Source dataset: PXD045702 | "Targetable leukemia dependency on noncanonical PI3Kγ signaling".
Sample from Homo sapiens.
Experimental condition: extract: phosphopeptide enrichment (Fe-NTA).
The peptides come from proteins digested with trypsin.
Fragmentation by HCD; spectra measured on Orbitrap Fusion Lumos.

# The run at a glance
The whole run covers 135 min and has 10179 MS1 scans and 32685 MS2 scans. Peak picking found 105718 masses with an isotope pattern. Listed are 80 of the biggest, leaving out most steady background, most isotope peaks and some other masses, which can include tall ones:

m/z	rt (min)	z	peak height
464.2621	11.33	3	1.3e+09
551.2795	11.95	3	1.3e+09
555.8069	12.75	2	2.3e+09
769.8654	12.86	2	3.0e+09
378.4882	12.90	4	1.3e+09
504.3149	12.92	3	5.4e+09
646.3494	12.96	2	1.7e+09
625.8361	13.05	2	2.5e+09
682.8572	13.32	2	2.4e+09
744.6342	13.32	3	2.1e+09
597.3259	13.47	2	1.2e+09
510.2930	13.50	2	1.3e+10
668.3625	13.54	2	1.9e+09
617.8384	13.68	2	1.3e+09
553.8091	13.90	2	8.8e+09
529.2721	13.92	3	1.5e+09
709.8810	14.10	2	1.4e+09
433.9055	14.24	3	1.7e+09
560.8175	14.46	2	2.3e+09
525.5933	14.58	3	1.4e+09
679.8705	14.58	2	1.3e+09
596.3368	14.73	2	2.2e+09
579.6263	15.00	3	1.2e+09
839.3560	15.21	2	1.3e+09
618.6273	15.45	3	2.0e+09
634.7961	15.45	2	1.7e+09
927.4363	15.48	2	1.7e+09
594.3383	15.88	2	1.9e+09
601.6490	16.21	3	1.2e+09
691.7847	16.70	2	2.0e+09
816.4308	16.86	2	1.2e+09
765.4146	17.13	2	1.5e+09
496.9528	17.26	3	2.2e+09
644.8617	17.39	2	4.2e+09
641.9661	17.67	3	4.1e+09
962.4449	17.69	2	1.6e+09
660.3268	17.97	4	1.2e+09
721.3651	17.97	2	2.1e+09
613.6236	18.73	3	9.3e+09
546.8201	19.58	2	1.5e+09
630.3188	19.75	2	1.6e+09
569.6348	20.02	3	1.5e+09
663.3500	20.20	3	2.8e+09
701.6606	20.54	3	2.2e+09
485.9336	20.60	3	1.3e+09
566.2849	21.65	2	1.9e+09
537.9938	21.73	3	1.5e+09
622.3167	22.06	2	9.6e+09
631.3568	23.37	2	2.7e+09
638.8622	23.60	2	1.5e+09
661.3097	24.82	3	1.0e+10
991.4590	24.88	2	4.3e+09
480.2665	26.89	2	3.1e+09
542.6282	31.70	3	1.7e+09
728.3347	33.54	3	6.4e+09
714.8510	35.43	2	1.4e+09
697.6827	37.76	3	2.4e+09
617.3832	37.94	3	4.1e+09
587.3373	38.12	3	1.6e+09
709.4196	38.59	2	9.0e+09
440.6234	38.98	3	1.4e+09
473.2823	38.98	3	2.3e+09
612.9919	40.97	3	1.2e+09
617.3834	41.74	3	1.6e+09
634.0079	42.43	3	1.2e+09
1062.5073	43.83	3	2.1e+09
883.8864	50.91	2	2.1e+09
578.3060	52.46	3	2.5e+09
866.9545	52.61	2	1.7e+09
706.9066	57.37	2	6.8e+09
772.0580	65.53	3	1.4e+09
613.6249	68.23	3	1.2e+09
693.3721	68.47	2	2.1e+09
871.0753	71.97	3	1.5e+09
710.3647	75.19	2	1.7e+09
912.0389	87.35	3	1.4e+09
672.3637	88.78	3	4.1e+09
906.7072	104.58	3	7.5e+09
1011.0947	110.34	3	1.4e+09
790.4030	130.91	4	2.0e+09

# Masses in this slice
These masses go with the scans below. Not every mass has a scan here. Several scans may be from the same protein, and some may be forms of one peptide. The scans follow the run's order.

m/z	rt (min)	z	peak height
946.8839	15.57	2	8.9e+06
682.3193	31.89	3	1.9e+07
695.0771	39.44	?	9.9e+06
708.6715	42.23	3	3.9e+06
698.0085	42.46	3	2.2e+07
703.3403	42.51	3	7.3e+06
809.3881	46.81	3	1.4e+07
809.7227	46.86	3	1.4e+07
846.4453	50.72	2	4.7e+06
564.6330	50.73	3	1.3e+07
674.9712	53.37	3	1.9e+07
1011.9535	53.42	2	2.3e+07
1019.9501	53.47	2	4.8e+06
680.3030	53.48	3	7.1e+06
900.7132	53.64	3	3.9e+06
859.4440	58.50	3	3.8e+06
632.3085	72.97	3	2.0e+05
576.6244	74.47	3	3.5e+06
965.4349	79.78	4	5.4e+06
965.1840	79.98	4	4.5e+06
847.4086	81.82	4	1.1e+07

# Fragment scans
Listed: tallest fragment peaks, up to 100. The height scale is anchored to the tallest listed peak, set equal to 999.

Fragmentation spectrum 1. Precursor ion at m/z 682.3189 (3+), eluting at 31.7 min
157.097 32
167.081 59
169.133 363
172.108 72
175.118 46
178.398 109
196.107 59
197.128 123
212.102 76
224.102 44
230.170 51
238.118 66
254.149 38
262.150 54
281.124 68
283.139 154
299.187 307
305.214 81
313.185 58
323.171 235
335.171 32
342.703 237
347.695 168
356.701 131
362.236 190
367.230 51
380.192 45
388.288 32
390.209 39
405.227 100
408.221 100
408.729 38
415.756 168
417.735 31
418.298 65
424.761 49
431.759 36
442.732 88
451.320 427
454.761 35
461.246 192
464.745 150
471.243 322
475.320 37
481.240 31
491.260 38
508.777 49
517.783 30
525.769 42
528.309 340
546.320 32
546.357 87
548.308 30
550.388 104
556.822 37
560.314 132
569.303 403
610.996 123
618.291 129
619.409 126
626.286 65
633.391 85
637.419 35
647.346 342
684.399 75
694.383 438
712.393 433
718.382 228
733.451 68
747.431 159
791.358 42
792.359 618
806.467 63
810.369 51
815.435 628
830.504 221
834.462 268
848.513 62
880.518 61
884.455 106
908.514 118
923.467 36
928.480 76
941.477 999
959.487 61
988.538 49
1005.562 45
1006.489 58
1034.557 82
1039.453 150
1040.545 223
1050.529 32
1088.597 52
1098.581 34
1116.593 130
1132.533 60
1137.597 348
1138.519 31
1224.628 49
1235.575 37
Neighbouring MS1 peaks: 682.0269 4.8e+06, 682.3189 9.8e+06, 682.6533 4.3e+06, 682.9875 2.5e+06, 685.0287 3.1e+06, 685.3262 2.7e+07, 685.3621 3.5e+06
First choice: [TMTpro]-GPS[Phospho]PSPVGS[Phospho]PASVAQSR, probability 0.99
From: AT-rich interactive domain-containing protein 1A (ARID1A, O14497)
Peak identities: 941.477 is y10-H3PO4, 815.435 is y8, 792.359 is b5-H2O, 712.393 is b5-H3PO4, 569.303 is y12-H3PO4²⁺, 169.133 is internal-PV-CO, 1137.597 is y12-H3PO4, 647.346 is y6, 528.309 is b3-H3PO4, 471.243 is y10-H3PO4²⁺, 718.382 is y7, 1040.545 is y11-H3PO4, 461.246 is y4, 362.236 is b1, 1039.453 is y10, 560.314 is y5, 618.291 is y12²⁺, 197.128 is internal-PV, 908.514 is b7-H3PO4, 884.455 is y9-H3PO4, 408.221 is y8²⁺, 442.732 is y9-H3PO4²⁺, 305.214 is cleaved tag, 626.286 is b3, 1132.533 is b9-H3PO4, 1006.489 is b7, 262.150 is y2, 810.369 is b5, 1224.628 is y13-H3PO4, 175.118 is y1, 390.209 is y3, 254.149 is internal-PVG, 1235.575 is y12, 157.097 is internal-VG, 1138.519 is y11

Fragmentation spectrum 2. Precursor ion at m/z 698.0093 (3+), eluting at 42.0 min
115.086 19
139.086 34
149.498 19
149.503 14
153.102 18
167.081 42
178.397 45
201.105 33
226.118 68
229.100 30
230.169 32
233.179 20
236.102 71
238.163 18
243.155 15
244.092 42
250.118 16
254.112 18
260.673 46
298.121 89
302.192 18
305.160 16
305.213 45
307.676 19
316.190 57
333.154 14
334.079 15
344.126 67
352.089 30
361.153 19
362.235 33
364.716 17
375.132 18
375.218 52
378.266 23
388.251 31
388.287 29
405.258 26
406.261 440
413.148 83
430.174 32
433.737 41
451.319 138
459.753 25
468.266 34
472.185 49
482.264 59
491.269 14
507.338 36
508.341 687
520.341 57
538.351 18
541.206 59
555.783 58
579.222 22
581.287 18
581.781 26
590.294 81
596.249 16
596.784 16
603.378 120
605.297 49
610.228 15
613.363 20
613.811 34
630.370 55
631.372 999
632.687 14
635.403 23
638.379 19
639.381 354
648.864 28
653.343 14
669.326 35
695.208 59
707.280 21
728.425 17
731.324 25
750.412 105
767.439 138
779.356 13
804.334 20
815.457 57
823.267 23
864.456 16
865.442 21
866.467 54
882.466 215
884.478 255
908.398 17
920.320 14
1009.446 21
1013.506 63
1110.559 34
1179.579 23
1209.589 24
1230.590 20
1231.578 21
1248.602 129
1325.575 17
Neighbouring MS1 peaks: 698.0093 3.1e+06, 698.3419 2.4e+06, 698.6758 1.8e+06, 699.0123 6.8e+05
First choice: [TMTpro]-TPQPSS[Phospho]PMDQMGK[TMTpro], probability 0.99
From: AT-rich interactive domain-containing protein 1A (ARID1A, O14497)
Peak identities: 631.372 is b3, 508.341 is y2, 406.261 is b1, 639.381 is y3, 884.478 is b6-H3PO4, 882.466 is y5, 767.439 is y4, 451.319 is y1, 603.378 is a3, 750.412 is y4-NH3, 590.294 is y8-H3PO4²⁺, 226.118 is internal-PQ, 344.126 is internal-PMD, 1013.506 is y6, 695.208 is internal-PSS[Phospho]PMD, 555.783 is y7²⁺, 815.457 is b5, 472.185 is internal-PMDQ, 305.213 is cleaved tag, 244.092 is internal-DQ, 1110.559 is y7, 201.105 is internal-PM-CO, 352.089 is internal-PSS[Phospho], 229.100 is internal-PM, 731.324 is y10²⁺, 378.266 is a1, 1179.579 is y8-H3PO4, 865.442 is y5-NH3, 613.363 is b3-H2O, 375.132 is internal-MDQ, 728.425 is b4, 1325.575 is b9, 864.456 is y5-H2O, 334.079 is internal-PSS[Phospho]-H2O

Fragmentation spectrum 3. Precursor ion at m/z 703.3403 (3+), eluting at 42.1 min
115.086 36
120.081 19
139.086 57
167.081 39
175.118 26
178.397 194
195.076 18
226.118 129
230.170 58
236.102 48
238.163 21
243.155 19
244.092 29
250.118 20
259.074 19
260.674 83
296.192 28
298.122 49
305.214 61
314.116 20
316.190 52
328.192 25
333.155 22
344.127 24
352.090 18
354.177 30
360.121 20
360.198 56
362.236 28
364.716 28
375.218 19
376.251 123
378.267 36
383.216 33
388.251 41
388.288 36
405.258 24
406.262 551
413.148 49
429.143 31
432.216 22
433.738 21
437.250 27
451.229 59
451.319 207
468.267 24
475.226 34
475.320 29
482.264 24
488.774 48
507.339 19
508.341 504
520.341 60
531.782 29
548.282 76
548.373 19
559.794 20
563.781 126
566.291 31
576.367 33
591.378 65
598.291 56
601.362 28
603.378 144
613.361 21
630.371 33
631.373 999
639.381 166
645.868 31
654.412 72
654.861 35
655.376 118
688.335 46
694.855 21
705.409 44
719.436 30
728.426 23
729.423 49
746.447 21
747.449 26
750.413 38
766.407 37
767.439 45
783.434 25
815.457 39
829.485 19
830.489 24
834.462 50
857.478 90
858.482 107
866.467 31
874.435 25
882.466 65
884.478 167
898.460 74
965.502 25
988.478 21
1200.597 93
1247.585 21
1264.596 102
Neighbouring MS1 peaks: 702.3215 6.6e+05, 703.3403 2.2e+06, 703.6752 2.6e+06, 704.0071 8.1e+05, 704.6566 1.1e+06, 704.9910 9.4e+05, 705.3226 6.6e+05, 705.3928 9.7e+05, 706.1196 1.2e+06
Against scan 2, the neutral mass is about 15.99 Da heavier. The peaks in common include scan 2's b3, b4, b5, y1, y2, y3, y4 and y5. Shifted by that mass, divided by the ion's charge: scan 2's y7²⁺ to 563.781.
First choice: [TMTpro]-TPQPSS[Phospho]PM[Oxidation]DQMGK[TMTpro], probability 0.70; else [TMTpro]-TPQPSS[Phospho]PMDQM[Oxidation]GK[TMTpro], probability 0.30
The site of the modification is ambiguous.
From: AT-rich interactive domain-containing protein 1A (ARID1A, O14497)
Peak identities, taking the likeliest candidate: 631.373 is b3, 406.262 is b1, 508.341 is y2, 451.319 is y1, 884.478 is b6-H3PO4, 639.381 is y3, 603.378 is a3, 226.118 is internal-PQ, 563.781 is y7²⁺, 882.466 is y5, 305.214 is cleaved tag, 598.291 is y8-H3PO4²⁺, 767.439 is y4, 815.457 is b5, 750.413 is y4-NH3, 378.267 is a1, 531.782 is y7-CH4SO²⁺, 244.092 is internal-DQ, 475.320 is a2, 965.502 is y6-CH4SO, 728.426 is b4, 613.361 is b3-H2O, 360.121 is internal-PM[Oxidation]D, 352.090 is internal-PSS[Phospho]

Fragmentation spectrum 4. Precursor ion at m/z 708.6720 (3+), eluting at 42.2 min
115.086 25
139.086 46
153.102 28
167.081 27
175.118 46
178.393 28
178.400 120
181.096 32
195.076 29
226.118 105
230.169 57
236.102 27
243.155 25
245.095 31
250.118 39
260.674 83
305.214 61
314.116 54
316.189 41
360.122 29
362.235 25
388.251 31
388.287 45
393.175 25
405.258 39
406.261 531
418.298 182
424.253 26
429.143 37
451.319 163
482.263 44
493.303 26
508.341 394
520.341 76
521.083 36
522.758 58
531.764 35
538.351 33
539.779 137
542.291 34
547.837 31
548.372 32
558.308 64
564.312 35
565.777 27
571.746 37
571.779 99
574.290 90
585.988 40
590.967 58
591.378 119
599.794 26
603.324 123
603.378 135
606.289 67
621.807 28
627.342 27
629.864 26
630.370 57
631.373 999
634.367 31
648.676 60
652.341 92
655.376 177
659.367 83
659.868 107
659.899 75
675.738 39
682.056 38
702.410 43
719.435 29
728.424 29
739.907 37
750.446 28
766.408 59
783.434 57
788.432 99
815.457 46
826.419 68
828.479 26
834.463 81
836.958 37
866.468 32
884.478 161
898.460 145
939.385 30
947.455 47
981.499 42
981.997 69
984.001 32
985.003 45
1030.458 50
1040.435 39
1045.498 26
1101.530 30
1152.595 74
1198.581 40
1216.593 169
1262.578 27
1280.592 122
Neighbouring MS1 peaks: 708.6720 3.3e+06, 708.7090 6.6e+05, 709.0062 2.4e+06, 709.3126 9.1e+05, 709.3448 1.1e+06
Against scan 2, the neutral mass is about 31.99 Da heavier. Recurring here: scan 2's b1, b3, b4, b5, y1 and y2. Moved by the same mass, divided by the ion's charge: scan 2's y6 to 1045.498, y7²⁺ to 571.779.
First choice: [TMTpro]-TPQPSS[Phospho]PM[Oxidation]DQM[Oxidation]GK[TMTpro], probability 0.99
From: AT-rich interactive domain-containing protein 1A (ARID1A, O14497)
Peak identities: 631.373 is b3, 406.261 is b1, 508.341 is y2, 655.376 is y3, 451.319 is y1, 884.478 is b6-H3PO4, 898.460 is y5, 539.779 is y7-CH4SO²⁺, 603.378 is a3, 591.378 is y3-CH4SO, 226.118 is internal-PQ, 571.779 is y7²⁺, 834.463 is y5-CH4SO, 606.289 is y8-H3PO4²⁺, 305.214 is cleaved tag, 766.408 is y4-NH3, 783.434 is y4, 815.457 is b5, 981.499 is y6-CH4SO, 245.095 is internal-PM[Oxidation], 719.435 is y4-CH4SO, 728.424 is b4, 360.122 is internal-PM[Oxidation]D, 1045.498 is y6

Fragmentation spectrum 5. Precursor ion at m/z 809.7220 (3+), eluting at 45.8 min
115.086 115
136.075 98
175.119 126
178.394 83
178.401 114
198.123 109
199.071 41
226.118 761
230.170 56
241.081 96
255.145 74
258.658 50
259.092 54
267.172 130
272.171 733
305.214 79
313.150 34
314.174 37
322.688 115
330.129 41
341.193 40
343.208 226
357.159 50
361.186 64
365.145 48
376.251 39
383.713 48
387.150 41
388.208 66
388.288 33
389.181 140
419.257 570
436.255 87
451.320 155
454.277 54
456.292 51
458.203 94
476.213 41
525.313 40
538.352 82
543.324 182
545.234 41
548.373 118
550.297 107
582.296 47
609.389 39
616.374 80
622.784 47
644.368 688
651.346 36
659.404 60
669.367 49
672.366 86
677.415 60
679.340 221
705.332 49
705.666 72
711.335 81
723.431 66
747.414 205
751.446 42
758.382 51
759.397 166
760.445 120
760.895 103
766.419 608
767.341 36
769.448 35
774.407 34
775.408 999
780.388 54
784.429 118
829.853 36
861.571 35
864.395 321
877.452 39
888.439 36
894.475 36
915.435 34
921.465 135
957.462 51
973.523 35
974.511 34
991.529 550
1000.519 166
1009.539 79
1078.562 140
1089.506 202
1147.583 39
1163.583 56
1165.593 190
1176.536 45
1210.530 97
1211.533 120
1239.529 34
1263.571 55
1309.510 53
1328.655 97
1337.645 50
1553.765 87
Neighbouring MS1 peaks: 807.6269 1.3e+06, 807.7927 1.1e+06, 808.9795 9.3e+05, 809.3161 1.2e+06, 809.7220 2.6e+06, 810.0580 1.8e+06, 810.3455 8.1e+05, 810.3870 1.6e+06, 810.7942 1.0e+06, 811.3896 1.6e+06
First choice: [TMTpro]-NPQMPQYSSPQPGSALS[Phospho]PR at M+1, probability 0.90; else [TMTpro]-NPQMPQYSSPQPGS[Phospho]ALSPR at M+1, probability 0.10
The site of the modification is ambiguous.
From: AT-rich interactive domain-containing protein 1A (ARID1A, O14497)
Peak identities, taking the likeliest candidate: 775.408 is b4, 226.118 is internal-PQ, 272.171 is y2, 644.368 is b3, 766.419 is y8-H3PO4, 419.257 is b1, 991.529 is y10-H3PO4, 864.395 is y8, 747.414 is a4, 1089.506 is y10, 1165.593 is y12-H3PO4, 1000.519 is b6, 1078.562 is y11-H3PO4, 389.181 is internal-PQY, 175.119 is y1, 198.123 is internal-PQ-CO, 136.075 is immonium Y, 1328.655 is y13-H3PO4, 1553.765 is y15-H3PO4, 616.374 is a3, 305.214 is cleaved tag, 255.145 is y2-NH3, 1163.583 is b7, 1263.571 is y12, 454.277 is y4-H3PO4, 758.382 is b4-NH3, 357.159 is internal-PQM, 1337.645 is b9, 669.367 is y7-H3PO4, 383.713 is y8-H3PO4²⁺, 1176.536 is y11, 476.213 is internal-PQYS, 525.313 is y5-H3PO4, 341.193 is y3-H3PO4, 767.341 is y7, 894.475 is y9-H3PO4, 313.150 is internal-SPQ

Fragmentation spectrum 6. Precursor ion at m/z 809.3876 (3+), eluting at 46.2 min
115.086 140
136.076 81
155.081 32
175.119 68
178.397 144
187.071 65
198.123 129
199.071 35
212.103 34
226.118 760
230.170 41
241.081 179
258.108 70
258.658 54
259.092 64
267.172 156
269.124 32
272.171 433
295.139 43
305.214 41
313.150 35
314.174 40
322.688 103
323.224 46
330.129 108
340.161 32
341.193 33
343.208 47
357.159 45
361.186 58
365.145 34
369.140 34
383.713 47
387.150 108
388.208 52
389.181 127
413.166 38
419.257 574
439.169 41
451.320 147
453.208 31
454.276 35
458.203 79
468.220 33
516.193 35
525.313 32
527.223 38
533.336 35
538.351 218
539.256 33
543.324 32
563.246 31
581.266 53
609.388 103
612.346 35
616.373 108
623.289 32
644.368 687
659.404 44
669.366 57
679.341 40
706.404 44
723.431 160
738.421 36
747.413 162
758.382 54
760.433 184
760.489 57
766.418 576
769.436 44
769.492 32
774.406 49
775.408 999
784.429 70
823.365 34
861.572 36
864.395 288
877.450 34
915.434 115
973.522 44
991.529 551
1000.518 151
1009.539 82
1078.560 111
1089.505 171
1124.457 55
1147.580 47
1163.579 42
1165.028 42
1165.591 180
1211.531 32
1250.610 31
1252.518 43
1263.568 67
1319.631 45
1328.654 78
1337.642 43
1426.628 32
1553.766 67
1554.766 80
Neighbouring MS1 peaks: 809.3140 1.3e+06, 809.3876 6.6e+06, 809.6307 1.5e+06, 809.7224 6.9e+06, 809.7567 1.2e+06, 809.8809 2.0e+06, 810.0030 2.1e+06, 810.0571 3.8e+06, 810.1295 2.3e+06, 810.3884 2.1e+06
First choice: [TMTpro]-NPQMPQYSSPQPGSALS[Phospho]PR, probability 0.99
From: AT-rich interactive domain-containing protein 1A (ARID1A, O14497)
Peak identities: 775.408 is b4, 226.118 is internal-PQ, 644.368 is b3, 766.418 is y8-H3PO4, 419.257 is b1, 991.529 is y10-H3PO4, 272.171 is y2, 864.395 is y8, 1165.591 is y12-H3PO4, 1089.505 is y10, 747.413 is a4, 1000.518 is b6, 198.123 is internal-PQ-CO, 389.181 is internal-PQY, 1078.560 is y11-H3PO4, 616.373 is a3, 136.076 is immonium Y, 1554.766 is y15-H3PO4+i, 1328.654 is y13-H3PO4, 175.119 is y1, 1553.766 is y15-H3PO4, 1263.568 is y12, 669.366 is y7-H3PO4, 758.382 is b4-NH3, 383.713 is y8-H3PO4²⁺, 1319.631 is b9-H2O, 357.159 is internal-PQM, 295.139 is internal-SPQ-H2O, 1337.642 is b9, 1163.579 is b7, 439.169 is y3, 305.214 is cleaved tag, 313.150 is internal-SPQ, 454.276 is y4-H3PO4, 612.346 is y6-H3PO4, 341.193 is y3-H3PO4, 525.313 is y5-H3PO4, 1426.628 is y13, 623.289 is y5, 155.081 is internal-PG, 1250.610 is b8, 563.246 is internal-PQYSS

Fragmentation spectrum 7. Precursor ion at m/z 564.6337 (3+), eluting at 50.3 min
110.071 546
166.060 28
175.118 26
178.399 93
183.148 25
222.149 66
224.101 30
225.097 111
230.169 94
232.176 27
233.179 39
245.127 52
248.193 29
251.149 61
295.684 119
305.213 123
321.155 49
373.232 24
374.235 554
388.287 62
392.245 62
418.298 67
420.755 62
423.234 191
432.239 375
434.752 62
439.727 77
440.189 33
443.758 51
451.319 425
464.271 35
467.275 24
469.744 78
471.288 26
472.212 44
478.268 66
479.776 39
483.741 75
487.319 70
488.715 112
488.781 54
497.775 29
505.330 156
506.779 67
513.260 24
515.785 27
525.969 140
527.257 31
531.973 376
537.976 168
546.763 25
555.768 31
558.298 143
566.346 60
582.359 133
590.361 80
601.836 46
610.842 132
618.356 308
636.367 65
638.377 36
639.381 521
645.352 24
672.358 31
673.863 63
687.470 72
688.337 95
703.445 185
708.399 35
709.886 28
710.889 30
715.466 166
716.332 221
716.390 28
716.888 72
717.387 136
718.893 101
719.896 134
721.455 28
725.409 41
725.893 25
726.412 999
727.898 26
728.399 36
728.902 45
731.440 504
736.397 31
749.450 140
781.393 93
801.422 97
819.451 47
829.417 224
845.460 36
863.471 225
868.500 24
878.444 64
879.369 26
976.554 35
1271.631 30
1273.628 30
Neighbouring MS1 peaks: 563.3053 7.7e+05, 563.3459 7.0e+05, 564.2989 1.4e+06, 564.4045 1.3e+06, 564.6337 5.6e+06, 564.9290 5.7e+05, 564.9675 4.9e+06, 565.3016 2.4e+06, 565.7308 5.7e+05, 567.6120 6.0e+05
First choice: [TMTpro]-S[Phospho]PFLHSGMK[TMTpro], probability 0.99
From: AT-rich interactive domain-containing protein 1A (ARID1A, O14497)
Peak identities: 726.412 is y4, 110.071 is immonium H, 639.381 is y3, 731.440 is b4-H3PO4, 451.319 is y1, 531.973 is precursor-H3PO4³⁺, 432.239 is y5²⁺, 618.356 is b3-H3PO4, 863.471 is y5, 829.417 is b4, 716.332 is b3, 423.234 is y5-H2O²⁺, 582.359 is y2, 610.842 is y8²⁺, 305.213 is cleaved tag, 225.097 is internal-HS, 801.422 is a4, 688.337 is a3, 483.741 is b5²⁺, 506.779 is b7-H3PO4²⁺, 478.268 is b6-H3PO4²⁺, 434.752 is b5-H3PO4²⁺, 251.149 is internal-LH, 488.781 is y6²⁺, 245.127 is internal-PF, 601.836 is y8-H2O²⁺, 472.212 is b1, 479.776 is y6-H2O²⁺, 845.460 is y5-H2O, 708.399 is y4-H2O, 976.554 is y6, 527.257 is b6²⁺, 555.768 is b7²⁺, 471.288 is b2-H3PO4, 546.763 is b7-H2O²⁺, 868.500 is b5-H3PO4

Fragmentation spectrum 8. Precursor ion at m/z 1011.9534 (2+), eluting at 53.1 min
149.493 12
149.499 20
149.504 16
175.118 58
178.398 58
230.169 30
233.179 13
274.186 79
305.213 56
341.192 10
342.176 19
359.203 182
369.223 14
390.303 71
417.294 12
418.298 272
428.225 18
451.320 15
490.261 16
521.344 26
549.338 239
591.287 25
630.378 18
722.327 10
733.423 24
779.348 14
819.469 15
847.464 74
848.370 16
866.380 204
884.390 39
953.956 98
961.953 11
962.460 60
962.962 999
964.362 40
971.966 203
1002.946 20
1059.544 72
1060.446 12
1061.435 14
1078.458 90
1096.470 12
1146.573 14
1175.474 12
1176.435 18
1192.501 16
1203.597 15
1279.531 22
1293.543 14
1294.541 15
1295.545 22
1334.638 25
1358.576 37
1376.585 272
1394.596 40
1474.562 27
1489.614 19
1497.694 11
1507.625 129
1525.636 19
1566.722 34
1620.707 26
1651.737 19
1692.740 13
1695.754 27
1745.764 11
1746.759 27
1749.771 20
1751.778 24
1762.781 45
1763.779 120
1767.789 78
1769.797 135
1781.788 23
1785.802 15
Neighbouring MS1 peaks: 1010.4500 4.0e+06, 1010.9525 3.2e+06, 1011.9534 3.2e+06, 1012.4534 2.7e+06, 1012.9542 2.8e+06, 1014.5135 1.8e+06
First choice: [TMTpro]-LMPSNPDSGMYS[Phospho]PSR, probability 0.99
From: AT-rich interactive domain-containing protein 1A (ARID1A, O14497)
Peak identities: 962.962 is precursor-H3PO4²⁺, 418.298 is b1, 1376.585 is y13-H3PO4, 549.338 is b2, 866.380 is y8-H3PO4, 359.203 is y3, 1507.625 is y14-H3PO4, 1078.458 is y10-H3PO4, 847.464 is b5, 1059.544 is b7, 390.303 is a1, 175.118 is y1, 305.213 is cleaved tag, 964.362 is y8, 1566.722 is b12-H3PO4, 1474.562 is y13, 521.344 is a2, 1334.638 is b10, 591.287 is y5-H3PO4, 733.423 is b4, 1279.531 is y12-H3PO4, 1002.946 is precursor-H2O²⁺, 342.176 is y3-NH3, 428.225 is y4-H3PO4, 1176.435 is y10, 1192.501 is y11-H3PO4, 1203.597 is b9, 819.469 is a5, 1146.573 is b8, 779.348 is y7-H3PO4, 1497.694 is b11, 341.192 is y3-H2O, 722.327 is y6-H3PO4

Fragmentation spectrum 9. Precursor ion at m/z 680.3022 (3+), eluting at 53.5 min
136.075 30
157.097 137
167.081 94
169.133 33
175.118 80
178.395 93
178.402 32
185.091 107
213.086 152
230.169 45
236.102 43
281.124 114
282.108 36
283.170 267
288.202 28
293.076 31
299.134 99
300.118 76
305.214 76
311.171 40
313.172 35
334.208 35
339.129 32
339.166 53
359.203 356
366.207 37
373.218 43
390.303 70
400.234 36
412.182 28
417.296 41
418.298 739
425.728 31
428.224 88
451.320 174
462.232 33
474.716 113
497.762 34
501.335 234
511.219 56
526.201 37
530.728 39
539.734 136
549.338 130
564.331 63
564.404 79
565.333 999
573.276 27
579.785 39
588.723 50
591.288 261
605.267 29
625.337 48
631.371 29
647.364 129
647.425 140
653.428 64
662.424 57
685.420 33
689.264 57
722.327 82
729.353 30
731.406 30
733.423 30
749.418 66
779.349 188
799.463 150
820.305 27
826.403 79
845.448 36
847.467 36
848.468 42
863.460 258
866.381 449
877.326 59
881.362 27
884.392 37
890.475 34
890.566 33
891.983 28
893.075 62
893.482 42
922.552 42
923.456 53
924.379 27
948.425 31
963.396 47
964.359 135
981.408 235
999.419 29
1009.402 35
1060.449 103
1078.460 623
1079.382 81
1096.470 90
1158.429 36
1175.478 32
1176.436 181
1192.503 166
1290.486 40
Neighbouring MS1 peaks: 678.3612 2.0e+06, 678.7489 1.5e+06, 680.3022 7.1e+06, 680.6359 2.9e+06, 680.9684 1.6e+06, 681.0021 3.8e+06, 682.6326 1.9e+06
Compared with scan 8, this peptide measures about 15.99 Da heavier. Shared peaks include that scan's b1, y1, y3, y8 and y10. Moved by the same mass: that scan's b2 to 565.333, b4 to 749.418, b5 to 863.460.
First choice: [TMTpro]-LM[Oxidation]PSNPDSGMYS[Phospho]PSR, probability 0.99
From: AT-rich interactive domain-containing protein 1A (ARID1A, O14497)
Peak identities: 565.333 is b2, 418.298 is b1, 1078.460 is y10-H3PO4, 866.381 is y8-H3PO4, 359.203 is y3, 591.288 is y5-H3PO4, 863.460 is b5, 981.408 is y9-H3PO4, 501.335 is b2-CH4SO, 779.349 is y7-H3PO4, 1176.436 is y10, 1192.503 is y11-H3PO4, 213.086 is internal-PD, 799.463 is b5-CH4SO, 157.097 is internal-PS-CO, 539.734 is y10-H3PO4²⁺, 964.359 is y8, 281.124 is internal-PSN-H2O, 185.091 is internal-PS, 299.134 is internal-PSN, 167.081 is internal-PS-H2O, 428.224 is y4-H3PO4, 722.327 is y6-H3PO4, 1079.382 is y9, 175.118 is y1, 300.118 is internal-PDS, 305.214 is cleaved tag, 390.303 is a1, 749.418 is b4, 877.326 is y7, 689.264 is y5, 588.723 is y10²⁺, 1290.486 is y11, 526.201 is y4, 845.448 is b5-H2O, 282.108 is internal-PDS-H2O, 1158.429 is y10-H2O, 685.420 is b4-CH4SO, 136.075 is immonium Y, 731.406 is b4-H2O, 820.305 is y6

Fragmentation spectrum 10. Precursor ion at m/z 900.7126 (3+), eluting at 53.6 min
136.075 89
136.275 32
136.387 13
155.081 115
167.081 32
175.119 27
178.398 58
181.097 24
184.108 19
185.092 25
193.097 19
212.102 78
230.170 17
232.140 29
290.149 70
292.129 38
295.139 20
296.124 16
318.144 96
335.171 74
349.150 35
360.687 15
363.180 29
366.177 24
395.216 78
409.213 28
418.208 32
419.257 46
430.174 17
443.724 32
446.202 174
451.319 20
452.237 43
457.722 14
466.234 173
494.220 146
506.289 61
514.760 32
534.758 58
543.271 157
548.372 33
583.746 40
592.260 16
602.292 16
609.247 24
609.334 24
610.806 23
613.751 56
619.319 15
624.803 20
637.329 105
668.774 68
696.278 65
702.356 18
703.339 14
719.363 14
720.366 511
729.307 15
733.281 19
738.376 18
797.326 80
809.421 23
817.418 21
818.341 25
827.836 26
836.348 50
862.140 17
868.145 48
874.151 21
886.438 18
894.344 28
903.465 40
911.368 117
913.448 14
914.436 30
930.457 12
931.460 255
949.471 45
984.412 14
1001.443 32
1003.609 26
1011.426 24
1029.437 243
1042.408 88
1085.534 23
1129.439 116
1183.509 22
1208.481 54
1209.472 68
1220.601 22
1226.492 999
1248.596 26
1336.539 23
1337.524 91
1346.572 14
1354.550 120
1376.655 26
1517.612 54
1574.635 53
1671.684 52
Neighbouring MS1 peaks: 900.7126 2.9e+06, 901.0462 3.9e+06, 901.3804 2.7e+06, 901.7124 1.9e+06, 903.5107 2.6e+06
First choice: [TMTpro]-NSMT[Phospho]PNPGYQPSMNTSDMMGR, probability 0.99
From: AT-rich interactive domain-containing protein 1A (ARID1A, O14497)
Peak identities: 1226.492 is y11, 720.366 is b4-H3PO4, 931.460 is b6-H3PO4, 1029.437 is b6, 446.202 is internal-PGYQ, 494.220 is y4, 1354.550 is y12, 911.368 is y8, 1129.439 is y10, 155.081 is internal-PG, 637.329 is b3, 318.144 is internal-PGY, 1337.524 is y12-NH3, 136.075 is immonium Y, 1042.408 is y9, 797.326 is y7, 212.102 is internal-PN, 668.774 is y12-H2O²⁺, 1209.472 is y11-NH3, 696.278 is y6, 506.289 is b2, 613.751 is y11²⁺, 1208.481 is y11-H2O, 1517.612 is y13, 1574.635 is y14, 1671.684 is y15, 836.348 is y15²⁺, 419.257 is b1, 292.129 is internal-YQ, 349.150 is internal-GYQ, 1001.443 is a6, 167.081 is internal-PS-H2O, 232.140 is y2, 363.180 is y3, 894.344 is y8-NH3, 175.119 is y1, 1248.596 is b9-H3PO4, 827.836 is y15-NH3²⁺, 1376.655 is b10-H3PO4, 185.092 is internal-PS, 818.341 is b4, 609.334 is a3, 609.247 is y5, 1011.426 is b6-H2O, 366.177 is internal-PNPG, 1085.534 is b8-H3PO4, 1336.539 is y12-H2O, 1183.509 is b8, 817.418 is b5-H3PO4, 184.108 is internal-PN-CO, 430.174 is internal-PSMN, 296.124 is y5-H2O²⁺, 619.319 is b3-H2O, 1346.572 is b9

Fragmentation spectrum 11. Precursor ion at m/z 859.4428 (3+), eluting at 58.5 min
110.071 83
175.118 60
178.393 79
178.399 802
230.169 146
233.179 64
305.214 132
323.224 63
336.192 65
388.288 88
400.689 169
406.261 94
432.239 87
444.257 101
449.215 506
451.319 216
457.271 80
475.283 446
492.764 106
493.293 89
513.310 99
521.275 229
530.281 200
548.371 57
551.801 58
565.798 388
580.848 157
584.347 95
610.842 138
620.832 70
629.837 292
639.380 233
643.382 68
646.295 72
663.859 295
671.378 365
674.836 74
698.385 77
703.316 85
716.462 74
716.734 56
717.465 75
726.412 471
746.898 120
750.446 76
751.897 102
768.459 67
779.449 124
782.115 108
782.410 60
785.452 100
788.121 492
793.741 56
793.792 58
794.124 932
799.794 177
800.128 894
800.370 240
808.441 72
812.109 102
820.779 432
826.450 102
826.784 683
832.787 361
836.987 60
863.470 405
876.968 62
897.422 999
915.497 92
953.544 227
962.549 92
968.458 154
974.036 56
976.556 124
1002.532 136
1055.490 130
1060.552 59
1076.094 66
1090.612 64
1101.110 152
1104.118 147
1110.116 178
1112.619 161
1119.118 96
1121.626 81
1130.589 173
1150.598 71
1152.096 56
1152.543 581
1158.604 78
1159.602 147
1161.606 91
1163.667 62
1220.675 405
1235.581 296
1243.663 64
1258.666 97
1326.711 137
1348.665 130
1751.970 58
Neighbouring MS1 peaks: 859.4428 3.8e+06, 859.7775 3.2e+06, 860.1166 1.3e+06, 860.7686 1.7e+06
Against scan 7, the neutral mass is about 884.43 Da heavier. The peaks in common include that scan's y1, y3, y4, y5, y5²⁺, y6 and y8²⁺.
First choice: [TMTpro]-TS[Phospho]PSK[TMTpro]S[Phospho]PFLHSGMK[TMTpro], probability 0.90
From: AT-rich interactive domain-containing protein 1A (ARID1A, O14497)
Peak identities: 826.784 is precursor-H3PO4³⁺, 726.412 is y4, 475.283 is b2-H3PO4, 863.470 is y5, 1220.675 is y8, 629.837 is b6-H3PO4²⁺, 639.380 is y3, 953.544 is y12-H3PO4²⁺, 451.319 is y1, 610.842 is y8²⁺, 1002.532 is y12²⁺, 305.214 is cleaved tag, 976.556 is y6, 751.897 is b8-H3PO4²⁺, 1258.666 is b6-H3PO4, 406.261 is b1, 432.239 is y5²⁺, 110.071 is immonium H, 808.441 is b9-H3PO4²⁺, 876.968 is b10-H3PO4²⁺

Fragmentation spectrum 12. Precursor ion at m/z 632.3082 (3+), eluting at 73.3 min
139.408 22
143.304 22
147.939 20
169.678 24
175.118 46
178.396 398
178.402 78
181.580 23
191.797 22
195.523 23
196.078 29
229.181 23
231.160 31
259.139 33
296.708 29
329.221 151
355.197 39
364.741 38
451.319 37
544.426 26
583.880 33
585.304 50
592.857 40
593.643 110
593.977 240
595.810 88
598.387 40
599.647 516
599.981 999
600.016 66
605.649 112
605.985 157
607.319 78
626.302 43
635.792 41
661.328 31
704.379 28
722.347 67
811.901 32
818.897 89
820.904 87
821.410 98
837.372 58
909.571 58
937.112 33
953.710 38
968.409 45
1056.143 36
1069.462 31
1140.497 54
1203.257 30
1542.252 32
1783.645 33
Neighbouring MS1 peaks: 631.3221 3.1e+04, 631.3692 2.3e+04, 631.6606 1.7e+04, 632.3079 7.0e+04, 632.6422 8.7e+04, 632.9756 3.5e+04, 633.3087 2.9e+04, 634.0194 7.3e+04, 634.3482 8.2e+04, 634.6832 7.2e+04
First choice: [TMTpro]-RIT[Phospho]ATMDDMLSTR, probability 0.99
From: AT-rich interactive domain-containing protein 1A (ARID1A, O14497)
Peak identities: 599.981 is precursor-H3PO4³⁺+i, 599.647 is precursor-H3PO4³⁺, 329.221 is b3-H3PO4²⁺, 595.810 is b8-H3PO4²⁺, 607.319 is y5, 722.347 is y6, 837.372 is y7, 1140.497 is y10, 175.118 is y1, 968.409 is y8, 626.302 is precursor-H2O³⁺, 635.792 is b8-H2O²⁺, 364.741 is b4-H3PO4²⁺, 259.139 is y2-NH3, 661.328 is b9-H3PO4²⁺, 1069.462 is y9, 231.160 is b1²⁺

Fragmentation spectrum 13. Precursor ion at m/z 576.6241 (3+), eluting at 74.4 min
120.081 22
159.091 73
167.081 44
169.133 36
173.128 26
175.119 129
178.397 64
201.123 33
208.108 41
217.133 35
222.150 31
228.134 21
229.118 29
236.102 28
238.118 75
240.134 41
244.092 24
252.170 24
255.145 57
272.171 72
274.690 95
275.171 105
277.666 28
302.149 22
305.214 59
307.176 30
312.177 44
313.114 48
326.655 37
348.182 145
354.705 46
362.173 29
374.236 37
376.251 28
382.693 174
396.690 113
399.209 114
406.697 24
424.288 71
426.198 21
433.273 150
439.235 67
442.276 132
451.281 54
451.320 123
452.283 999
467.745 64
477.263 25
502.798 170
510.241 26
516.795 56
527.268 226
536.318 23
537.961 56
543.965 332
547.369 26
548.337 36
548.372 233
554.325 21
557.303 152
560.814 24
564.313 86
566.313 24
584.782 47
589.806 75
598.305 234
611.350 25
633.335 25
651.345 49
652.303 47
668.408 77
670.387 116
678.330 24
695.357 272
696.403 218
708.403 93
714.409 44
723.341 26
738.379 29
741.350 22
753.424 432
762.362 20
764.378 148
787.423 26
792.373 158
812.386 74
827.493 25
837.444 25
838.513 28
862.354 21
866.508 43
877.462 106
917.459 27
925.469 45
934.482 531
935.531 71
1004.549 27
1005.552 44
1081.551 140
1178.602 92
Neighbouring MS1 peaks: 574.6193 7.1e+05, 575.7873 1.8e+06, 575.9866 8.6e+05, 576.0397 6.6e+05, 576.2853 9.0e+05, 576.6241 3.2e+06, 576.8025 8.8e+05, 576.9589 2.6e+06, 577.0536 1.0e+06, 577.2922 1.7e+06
First choice: [TMTpro]-FPFGIS[Phospho]PAQSHR, probability 0.99
From: AT-rich interactive domain-containing protein 1A (ARID1A, O14497)
Peak identities: 452.283 is b1, 934.482 is y9-H3PO4, 753.424 is b4, 543.965 is precursor-H3PO4³⁺, 695.357 is y6, 598.305 is y5, 527.268 is y4, 696.403 is b3, 382.693 is y7-H3PO4²⁺, 764.378 is y7-H3PO4, 348.182 is y6²⁺, 1081.551 is y10-H3PO4, 175.119 is y1, 399.209 is y3, 877.462 is y8-H3PO4, 1178.602 is y11-H3PO4, 668.408 is a3, 589.806 is y11-H3PO4²⁺, 424.288 is a1, 935.531 is b6-H3PO4, 439.235 is y8-H3PO4²⁺, 467.745 is y9-H3PO4²⁺, 305.214 is cleaved tag, 312.177 is y2, 866.508 is b5, 838.513 is a5, 510.241 is y4-NH3, 678.330 is y6-NH3, 120.081 is immonium F, 302.149 is internal-PFG, 426.198 is y11³⁺, 862.354 is y7

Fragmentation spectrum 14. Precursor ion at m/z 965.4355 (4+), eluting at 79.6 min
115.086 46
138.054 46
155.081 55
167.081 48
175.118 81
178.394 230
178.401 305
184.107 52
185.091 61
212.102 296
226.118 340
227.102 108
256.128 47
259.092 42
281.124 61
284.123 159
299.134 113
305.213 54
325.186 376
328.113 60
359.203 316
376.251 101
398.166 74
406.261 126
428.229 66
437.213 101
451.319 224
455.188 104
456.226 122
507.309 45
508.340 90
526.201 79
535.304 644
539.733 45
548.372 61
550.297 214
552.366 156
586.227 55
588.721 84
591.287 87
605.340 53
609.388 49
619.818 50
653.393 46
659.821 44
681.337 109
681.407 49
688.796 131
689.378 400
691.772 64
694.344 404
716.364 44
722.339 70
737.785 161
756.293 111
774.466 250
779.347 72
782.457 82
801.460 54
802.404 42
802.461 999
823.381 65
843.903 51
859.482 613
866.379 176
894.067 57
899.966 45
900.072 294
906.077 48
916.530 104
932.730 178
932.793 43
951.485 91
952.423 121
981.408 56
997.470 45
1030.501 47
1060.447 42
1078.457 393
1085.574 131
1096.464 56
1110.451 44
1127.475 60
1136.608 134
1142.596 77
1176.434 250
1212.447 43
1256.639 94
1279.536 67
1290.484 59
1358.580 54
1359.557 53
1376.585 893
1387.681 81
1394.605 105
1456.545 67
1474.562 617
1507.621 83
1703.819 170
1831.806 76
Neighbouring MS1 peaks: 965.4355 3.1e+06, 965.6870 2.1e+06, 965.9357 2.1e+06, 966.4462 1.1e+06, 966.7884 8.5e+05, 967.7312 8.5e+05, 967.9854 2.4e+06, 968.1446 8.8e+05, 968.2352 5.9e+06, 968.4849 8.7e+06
First choice: [TMTpro]-TEPGIGPEGNMSTGAPQPNLMPSNPDSGMYS[Phospho]PSR at M+1, probability 0.98
From: AT-rich interactive domain-containing protein 1A (ARID1A, O14497)
Peak identities: 802.461 is b5, 1376.585 is y13-H3PO4, 535.304 is b2, 1474.562 is y13, 859.482 is b6, 689.378 is b4, 1078.457 is y10-H3PO4, 325.186 is internal-PNL, 226.118 is internal-PQ, 359.203 is y3, 212.102 is internal-PN, 774.466 is a5, 1176.434 is y10, 550.297 is internal-PQPNL, 866.379 is y8-H3PO4, 1703.819 is b15, 737.785 is y13²⁺, 284.123 is internal-EPG, 688.796 is y13-H3PO4²⁺, 1085.574 is b8, 406.261 is b1, 456.226 is internal-PNLM, 299.134 is internal-PSN, 681.337 is internal-PQPNLM, 227.102 is internal-EP, 437.213 is internal-PQPN, 1256.639 is b10, 591.287 is y5-H3PO4, 588.721 is y10²⁺, 1507.621 is y14-H3PO4, 175.118 is y1, 1387.681 is b11, 526.201 is y4, 1142.596 is b9, 1831.806 is y17-H3PO4, 398.166 is internal-PEGN, 779.347 is y7-H3PO4, 1279.536 is y12-H3PO4, 1456.545 is y13-H2O, 281.124 is internal-PSN-H2O, 185.091 is internal-PS, 1290.484 is y11, 981.408 is y9-H3PO4, 155.081 is internal-PG, 305.213 is cleaved tag, 184.107 is internal-PN-CO, 167.081 is internal-PS-H2O, 507.309 is a2, 539.733 is y10-H3PO4²⁺

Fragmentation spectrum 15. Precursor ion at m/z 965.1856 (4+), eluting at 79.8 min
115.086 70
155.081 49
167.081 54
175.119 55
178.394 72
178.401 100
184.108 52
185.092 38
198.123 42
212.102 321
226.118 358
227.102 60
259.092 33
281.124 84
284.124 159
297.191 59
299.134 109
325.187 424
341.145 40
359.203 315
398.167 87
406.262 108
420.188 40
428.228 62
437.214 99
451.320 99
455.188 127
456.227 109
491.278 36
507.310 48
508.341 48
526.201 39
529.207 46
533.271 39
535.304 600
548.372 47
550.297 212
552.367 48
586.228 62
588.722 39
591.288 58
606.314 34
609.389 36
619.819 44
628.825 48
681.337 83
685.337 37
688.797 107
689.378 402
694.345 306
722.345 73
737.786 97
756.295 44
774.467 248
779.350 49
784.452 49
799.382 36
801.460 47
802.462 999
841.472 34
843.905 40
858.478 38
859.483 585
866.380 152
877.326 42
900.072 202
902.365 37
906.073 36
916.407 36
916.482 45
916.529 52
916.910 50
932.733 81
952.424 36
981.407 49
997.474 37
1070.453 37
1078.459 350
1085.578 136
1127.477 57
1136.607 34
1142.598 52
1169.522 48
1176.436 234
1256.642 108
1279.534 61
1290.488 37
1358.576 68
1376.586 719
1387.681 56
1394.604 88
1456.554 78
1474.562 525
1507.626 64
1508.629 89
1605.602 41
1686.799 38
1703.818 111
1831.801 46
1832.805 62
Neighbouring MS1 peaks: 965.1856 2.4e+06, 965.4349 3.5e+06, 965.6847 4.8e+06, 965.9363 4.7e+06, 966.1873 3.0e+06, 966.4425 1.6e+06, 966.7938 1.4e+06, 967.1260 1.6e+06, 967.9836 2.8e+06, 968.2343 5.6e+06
Compared with scan 8, the neutral mass is about 1834.82 Da heavier. Recurring here: that scan's y1, y3, y10 and y13.
First choice: [TMTpro]-TEPGIGPEGNMSTGAPQPNLMPSNPDSGMYS[Phospho]PSR, probability 0.99
From: AT-rich interactive domain-containing protein 1A (ARID1A, O14497)
Peak identities: 802.462 is b5, 1376.586 is y13-H3PO4, 535.304 is b2, 859.483 is b6, 1474.562 is y13, 325.187 is internal-PNL, 689.378 is b4, 226.118 is internal-PQ, 1078.459 is y10-H3PO4, 212.102 is internal-PN, 359.203 is y3, 774.467 is a5, 1176.436 is y10, 550.297 is internal-PQPNL, 284.124 is internal-EPG, 866.380 is y8-H3PO4, 1085.578 is b8, 1703.818 is b15, 299.134 is internal-PSN, 456.227 is internal-PNLM, 1256.642 is b10, 406.262 is b1, 688.797 is y13-H3PO4²⁺, 437.214 is internal-PQPN, 737.786 is y13²⁺, 1508.629 is y14-H3PO4+i, 398.167 is internal-PEGN, 281.124 is internal-PSN-H2O, 681.337 is internal-PQPNLM, 1456.554 is y13-H2O, 1507.626 is y14-H3PO4, 428.228 is y4-H3PO4, 1832.805 is y17-H3PO4+i, 1279.534 is y12-H3PO4, 227.102 is internal-EP, 591.288 is y5-H3PO4, 1387.681 is b11, 175.119 is y1, 167.081 is internal-PS-H2O, 1142.598 is b9, 184.108 is internal-PN-CO, 916.910 is y17-H3PO4²⁺+i, 155.081 is internal-PG, 784.452 is b5-H2O, 981.407 is y9-H3PO4, 779.350 is y7-H3PO4, 507.310 is a2, 529.207 is internal-PEGNM, 1831.801 is y17-H3PO4, 198.123 is internal-PQ-CO, 877.326 is y7, 1605.602 is y14, 341.145 is internal-GPEG, 588.722 is y10²⁺, 526.201 is y4, 185.092 is internal-PS, 1686.799 is b15-NH3, 1290.488 is y11, 916.407 is y17-H3PO4²⁺, 841.472 is b6-H2O

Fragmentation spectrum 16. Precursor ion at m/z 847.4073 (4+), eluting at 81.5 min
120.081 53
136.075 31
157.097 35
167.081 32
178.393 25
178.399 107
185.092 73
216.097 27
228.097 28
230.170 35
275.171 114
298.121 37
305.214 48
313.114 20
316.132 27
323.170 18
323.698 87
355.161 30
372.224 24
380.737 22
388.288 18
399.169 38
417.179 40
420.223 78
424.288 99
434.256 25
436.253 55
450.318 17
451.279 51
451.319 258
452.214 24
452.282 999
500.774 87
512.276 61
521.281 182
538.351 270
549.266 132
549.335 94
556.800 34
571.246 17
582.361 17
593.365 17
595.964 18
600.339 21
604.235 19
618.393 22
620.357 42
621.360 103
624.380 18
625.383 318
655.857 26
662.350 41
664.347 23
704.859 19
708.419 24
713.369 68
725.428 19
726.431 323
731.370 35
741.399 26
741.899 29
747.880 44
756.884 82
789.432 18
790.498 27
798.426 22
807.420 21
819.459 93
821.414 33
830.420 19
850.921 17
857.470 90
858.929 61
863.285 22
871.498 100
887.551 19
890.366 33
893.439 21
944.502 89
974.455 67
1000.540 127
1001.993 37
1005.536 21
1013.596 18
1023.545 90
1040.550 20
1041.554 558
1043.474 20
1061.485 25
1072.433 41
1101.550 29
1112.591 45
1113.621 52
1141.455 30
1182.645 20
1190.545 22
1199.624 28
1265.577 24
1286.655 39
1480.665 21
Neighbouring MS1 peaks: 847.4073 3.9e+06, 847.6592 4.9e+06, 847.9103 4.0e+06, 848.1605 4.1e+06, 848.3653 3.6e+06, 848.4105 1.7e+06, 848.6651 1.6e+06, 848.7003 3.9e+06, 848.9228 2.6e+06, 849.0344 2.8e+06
First choice: [TMTpro]-FPPPQELS[Phospho]QDSFGSQASSAPSMTSSK[TMTpro], probability 0.98
From: AT-rich interactive domain-containing protein 1A (ARID1A, O14497)
Peak identities: 452.282 is b1, 1041.554 is y7, 726.431 is y4, 625.383 is y3, 538.351 is y2, 451.319 is y1, 521.281 is y7²⁺, 549.266 is internal-PPPQE, 1000.540 is b6, 871.498 is b5, 424.288 is a1, 549.335 is b2, 1023.545 is y7-H2O, 857.470 is y5, 944.502 is y6, 420.223 is internal-PPPQ, 185.092 is internal-PS, 512.276 is y7-H2O²⁺, 120.081 is immonium F, 1113.621 is b7, 305.214 is cleaved tag, 1112.591 is y8, 662.350 is internal-PPPQEL, 417.179 is internal-PSMT, 1286.655 is y10, 298.121 is internal-PSM-H2O, 157.097 is internal-PS-CO, 556.800 is y8²⁺, 167.081 is internal-PS-H2O, 355.161 is internal-PQE, 1199.624 is y9, 216.097 is internal-SQ, 316.132 is internal-PSM, 452.214 is internal-PPQE, 708.419 is y4-H2O, 618.393 is a3, 1182.645 is b8-H3PO4, 725.428 is b4-H2O, 323.170 is internal-PPQ

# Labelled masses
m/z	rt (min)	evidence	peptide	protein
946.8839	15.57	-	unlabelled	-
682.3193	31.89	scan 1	[TMTpro]-GPS[Phospho]PSPVGS[Phospho]PASVAQSR	ARID1A
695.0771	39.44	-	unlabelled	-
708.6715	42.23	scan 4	[TMTpro]-TPQPSS[Phospho]PM[Oxidation]DQM[Oxidation]GK[TMTpro]	ARID1A
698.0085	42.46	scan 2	[TMTpro]-TPQPSS[Phospho]PMDQMGK[TMTpro]	ARID1A
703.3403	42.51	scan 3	[TMTpro]-TPQPSS[Phospho]PM[Oxidation]DQMGK[TMTpro] (site uncertain)	ARID1A
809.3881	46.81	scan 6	[TMTpro]-NPQMPQYSSPQPGSALS[Phospho]PR	ARID1A
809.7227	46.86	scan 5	[TMTpro]-NPQMPQYSSPQPGSALS[Phospho]PR at M+1 (site uncertain)	ARID1A
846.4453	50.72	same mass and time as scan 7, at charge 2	[TMTpro]-S[Phospho]PFLHSGMK[TMTpro]	ARID1A
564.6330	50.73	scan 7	[TMTpro]-S[Phospho]PFLHSGMK[TMTpro]	ARID1A
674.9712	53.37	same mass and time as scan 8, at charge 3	[TMTpro]-LMPSNPDSGMYS[Phospho]PSR	ARID1A
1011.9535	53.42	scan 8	[TMTpro]-LMPSNPDSGMYS[Phospho]PSR	ARID1A
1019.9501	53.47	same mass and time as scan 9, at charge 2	[TMTpro]-LM[Oxidation]PSNPDSGMYS[Phospho]PSR	ARID1A
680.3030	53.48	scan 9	[TMTpro]-LM[Oxidation]PSNPDSGMYS[Phospho]PSR	ARID1A
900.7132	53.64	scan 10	[TMTpro]-NSMT[Phospho]PNPGYQPSMNTSDMMGR	ARID1A
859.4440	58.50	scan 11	[TMTpro]-TS[Phospho]PSK[TMTpro]S[Phospho]PFLHSGMK[TMTpro]	ARID1A
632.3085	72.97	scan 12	[TMTpro]-RIT[Phospho]ATMDDMLSTR	ARID1A
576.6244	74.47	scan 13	[TMTpro]-FPFGIS[Phospho]PAQSHR	ARID1A
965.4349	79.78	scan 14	[TMTpro]-TEPGIGPEGNMSTGAPQPNLMPSNPDSGMYS[Phospho]PSR at M+1	ARID1A
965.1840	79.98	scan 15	[TMTpro]-TEPGIGPEGNMSTGAPQPNLMPSNPDSGMYS[Phospho]PSR	ARID1A
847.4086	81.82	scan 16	[TMTpro]-FPPPQELS[Phospho]QDSFGSQASSAPSMTSSK[TMTpro]	ARID1A

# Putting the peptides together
- Scans 1, 2, 3, 4, 5, 6, 7, 8, 9, 10, 11, 12, 13, 14, 15 and 16: 11 peptides of AT-rich interactive domain-containing protein 1A (ARID1A, O14497). These scans cover residues 377-389, 597-622, 694-710, 756-774, 1203-1223, 1290-1323, 1599-1612, 1906-1918 and 1939-1950 of its 2285 residues.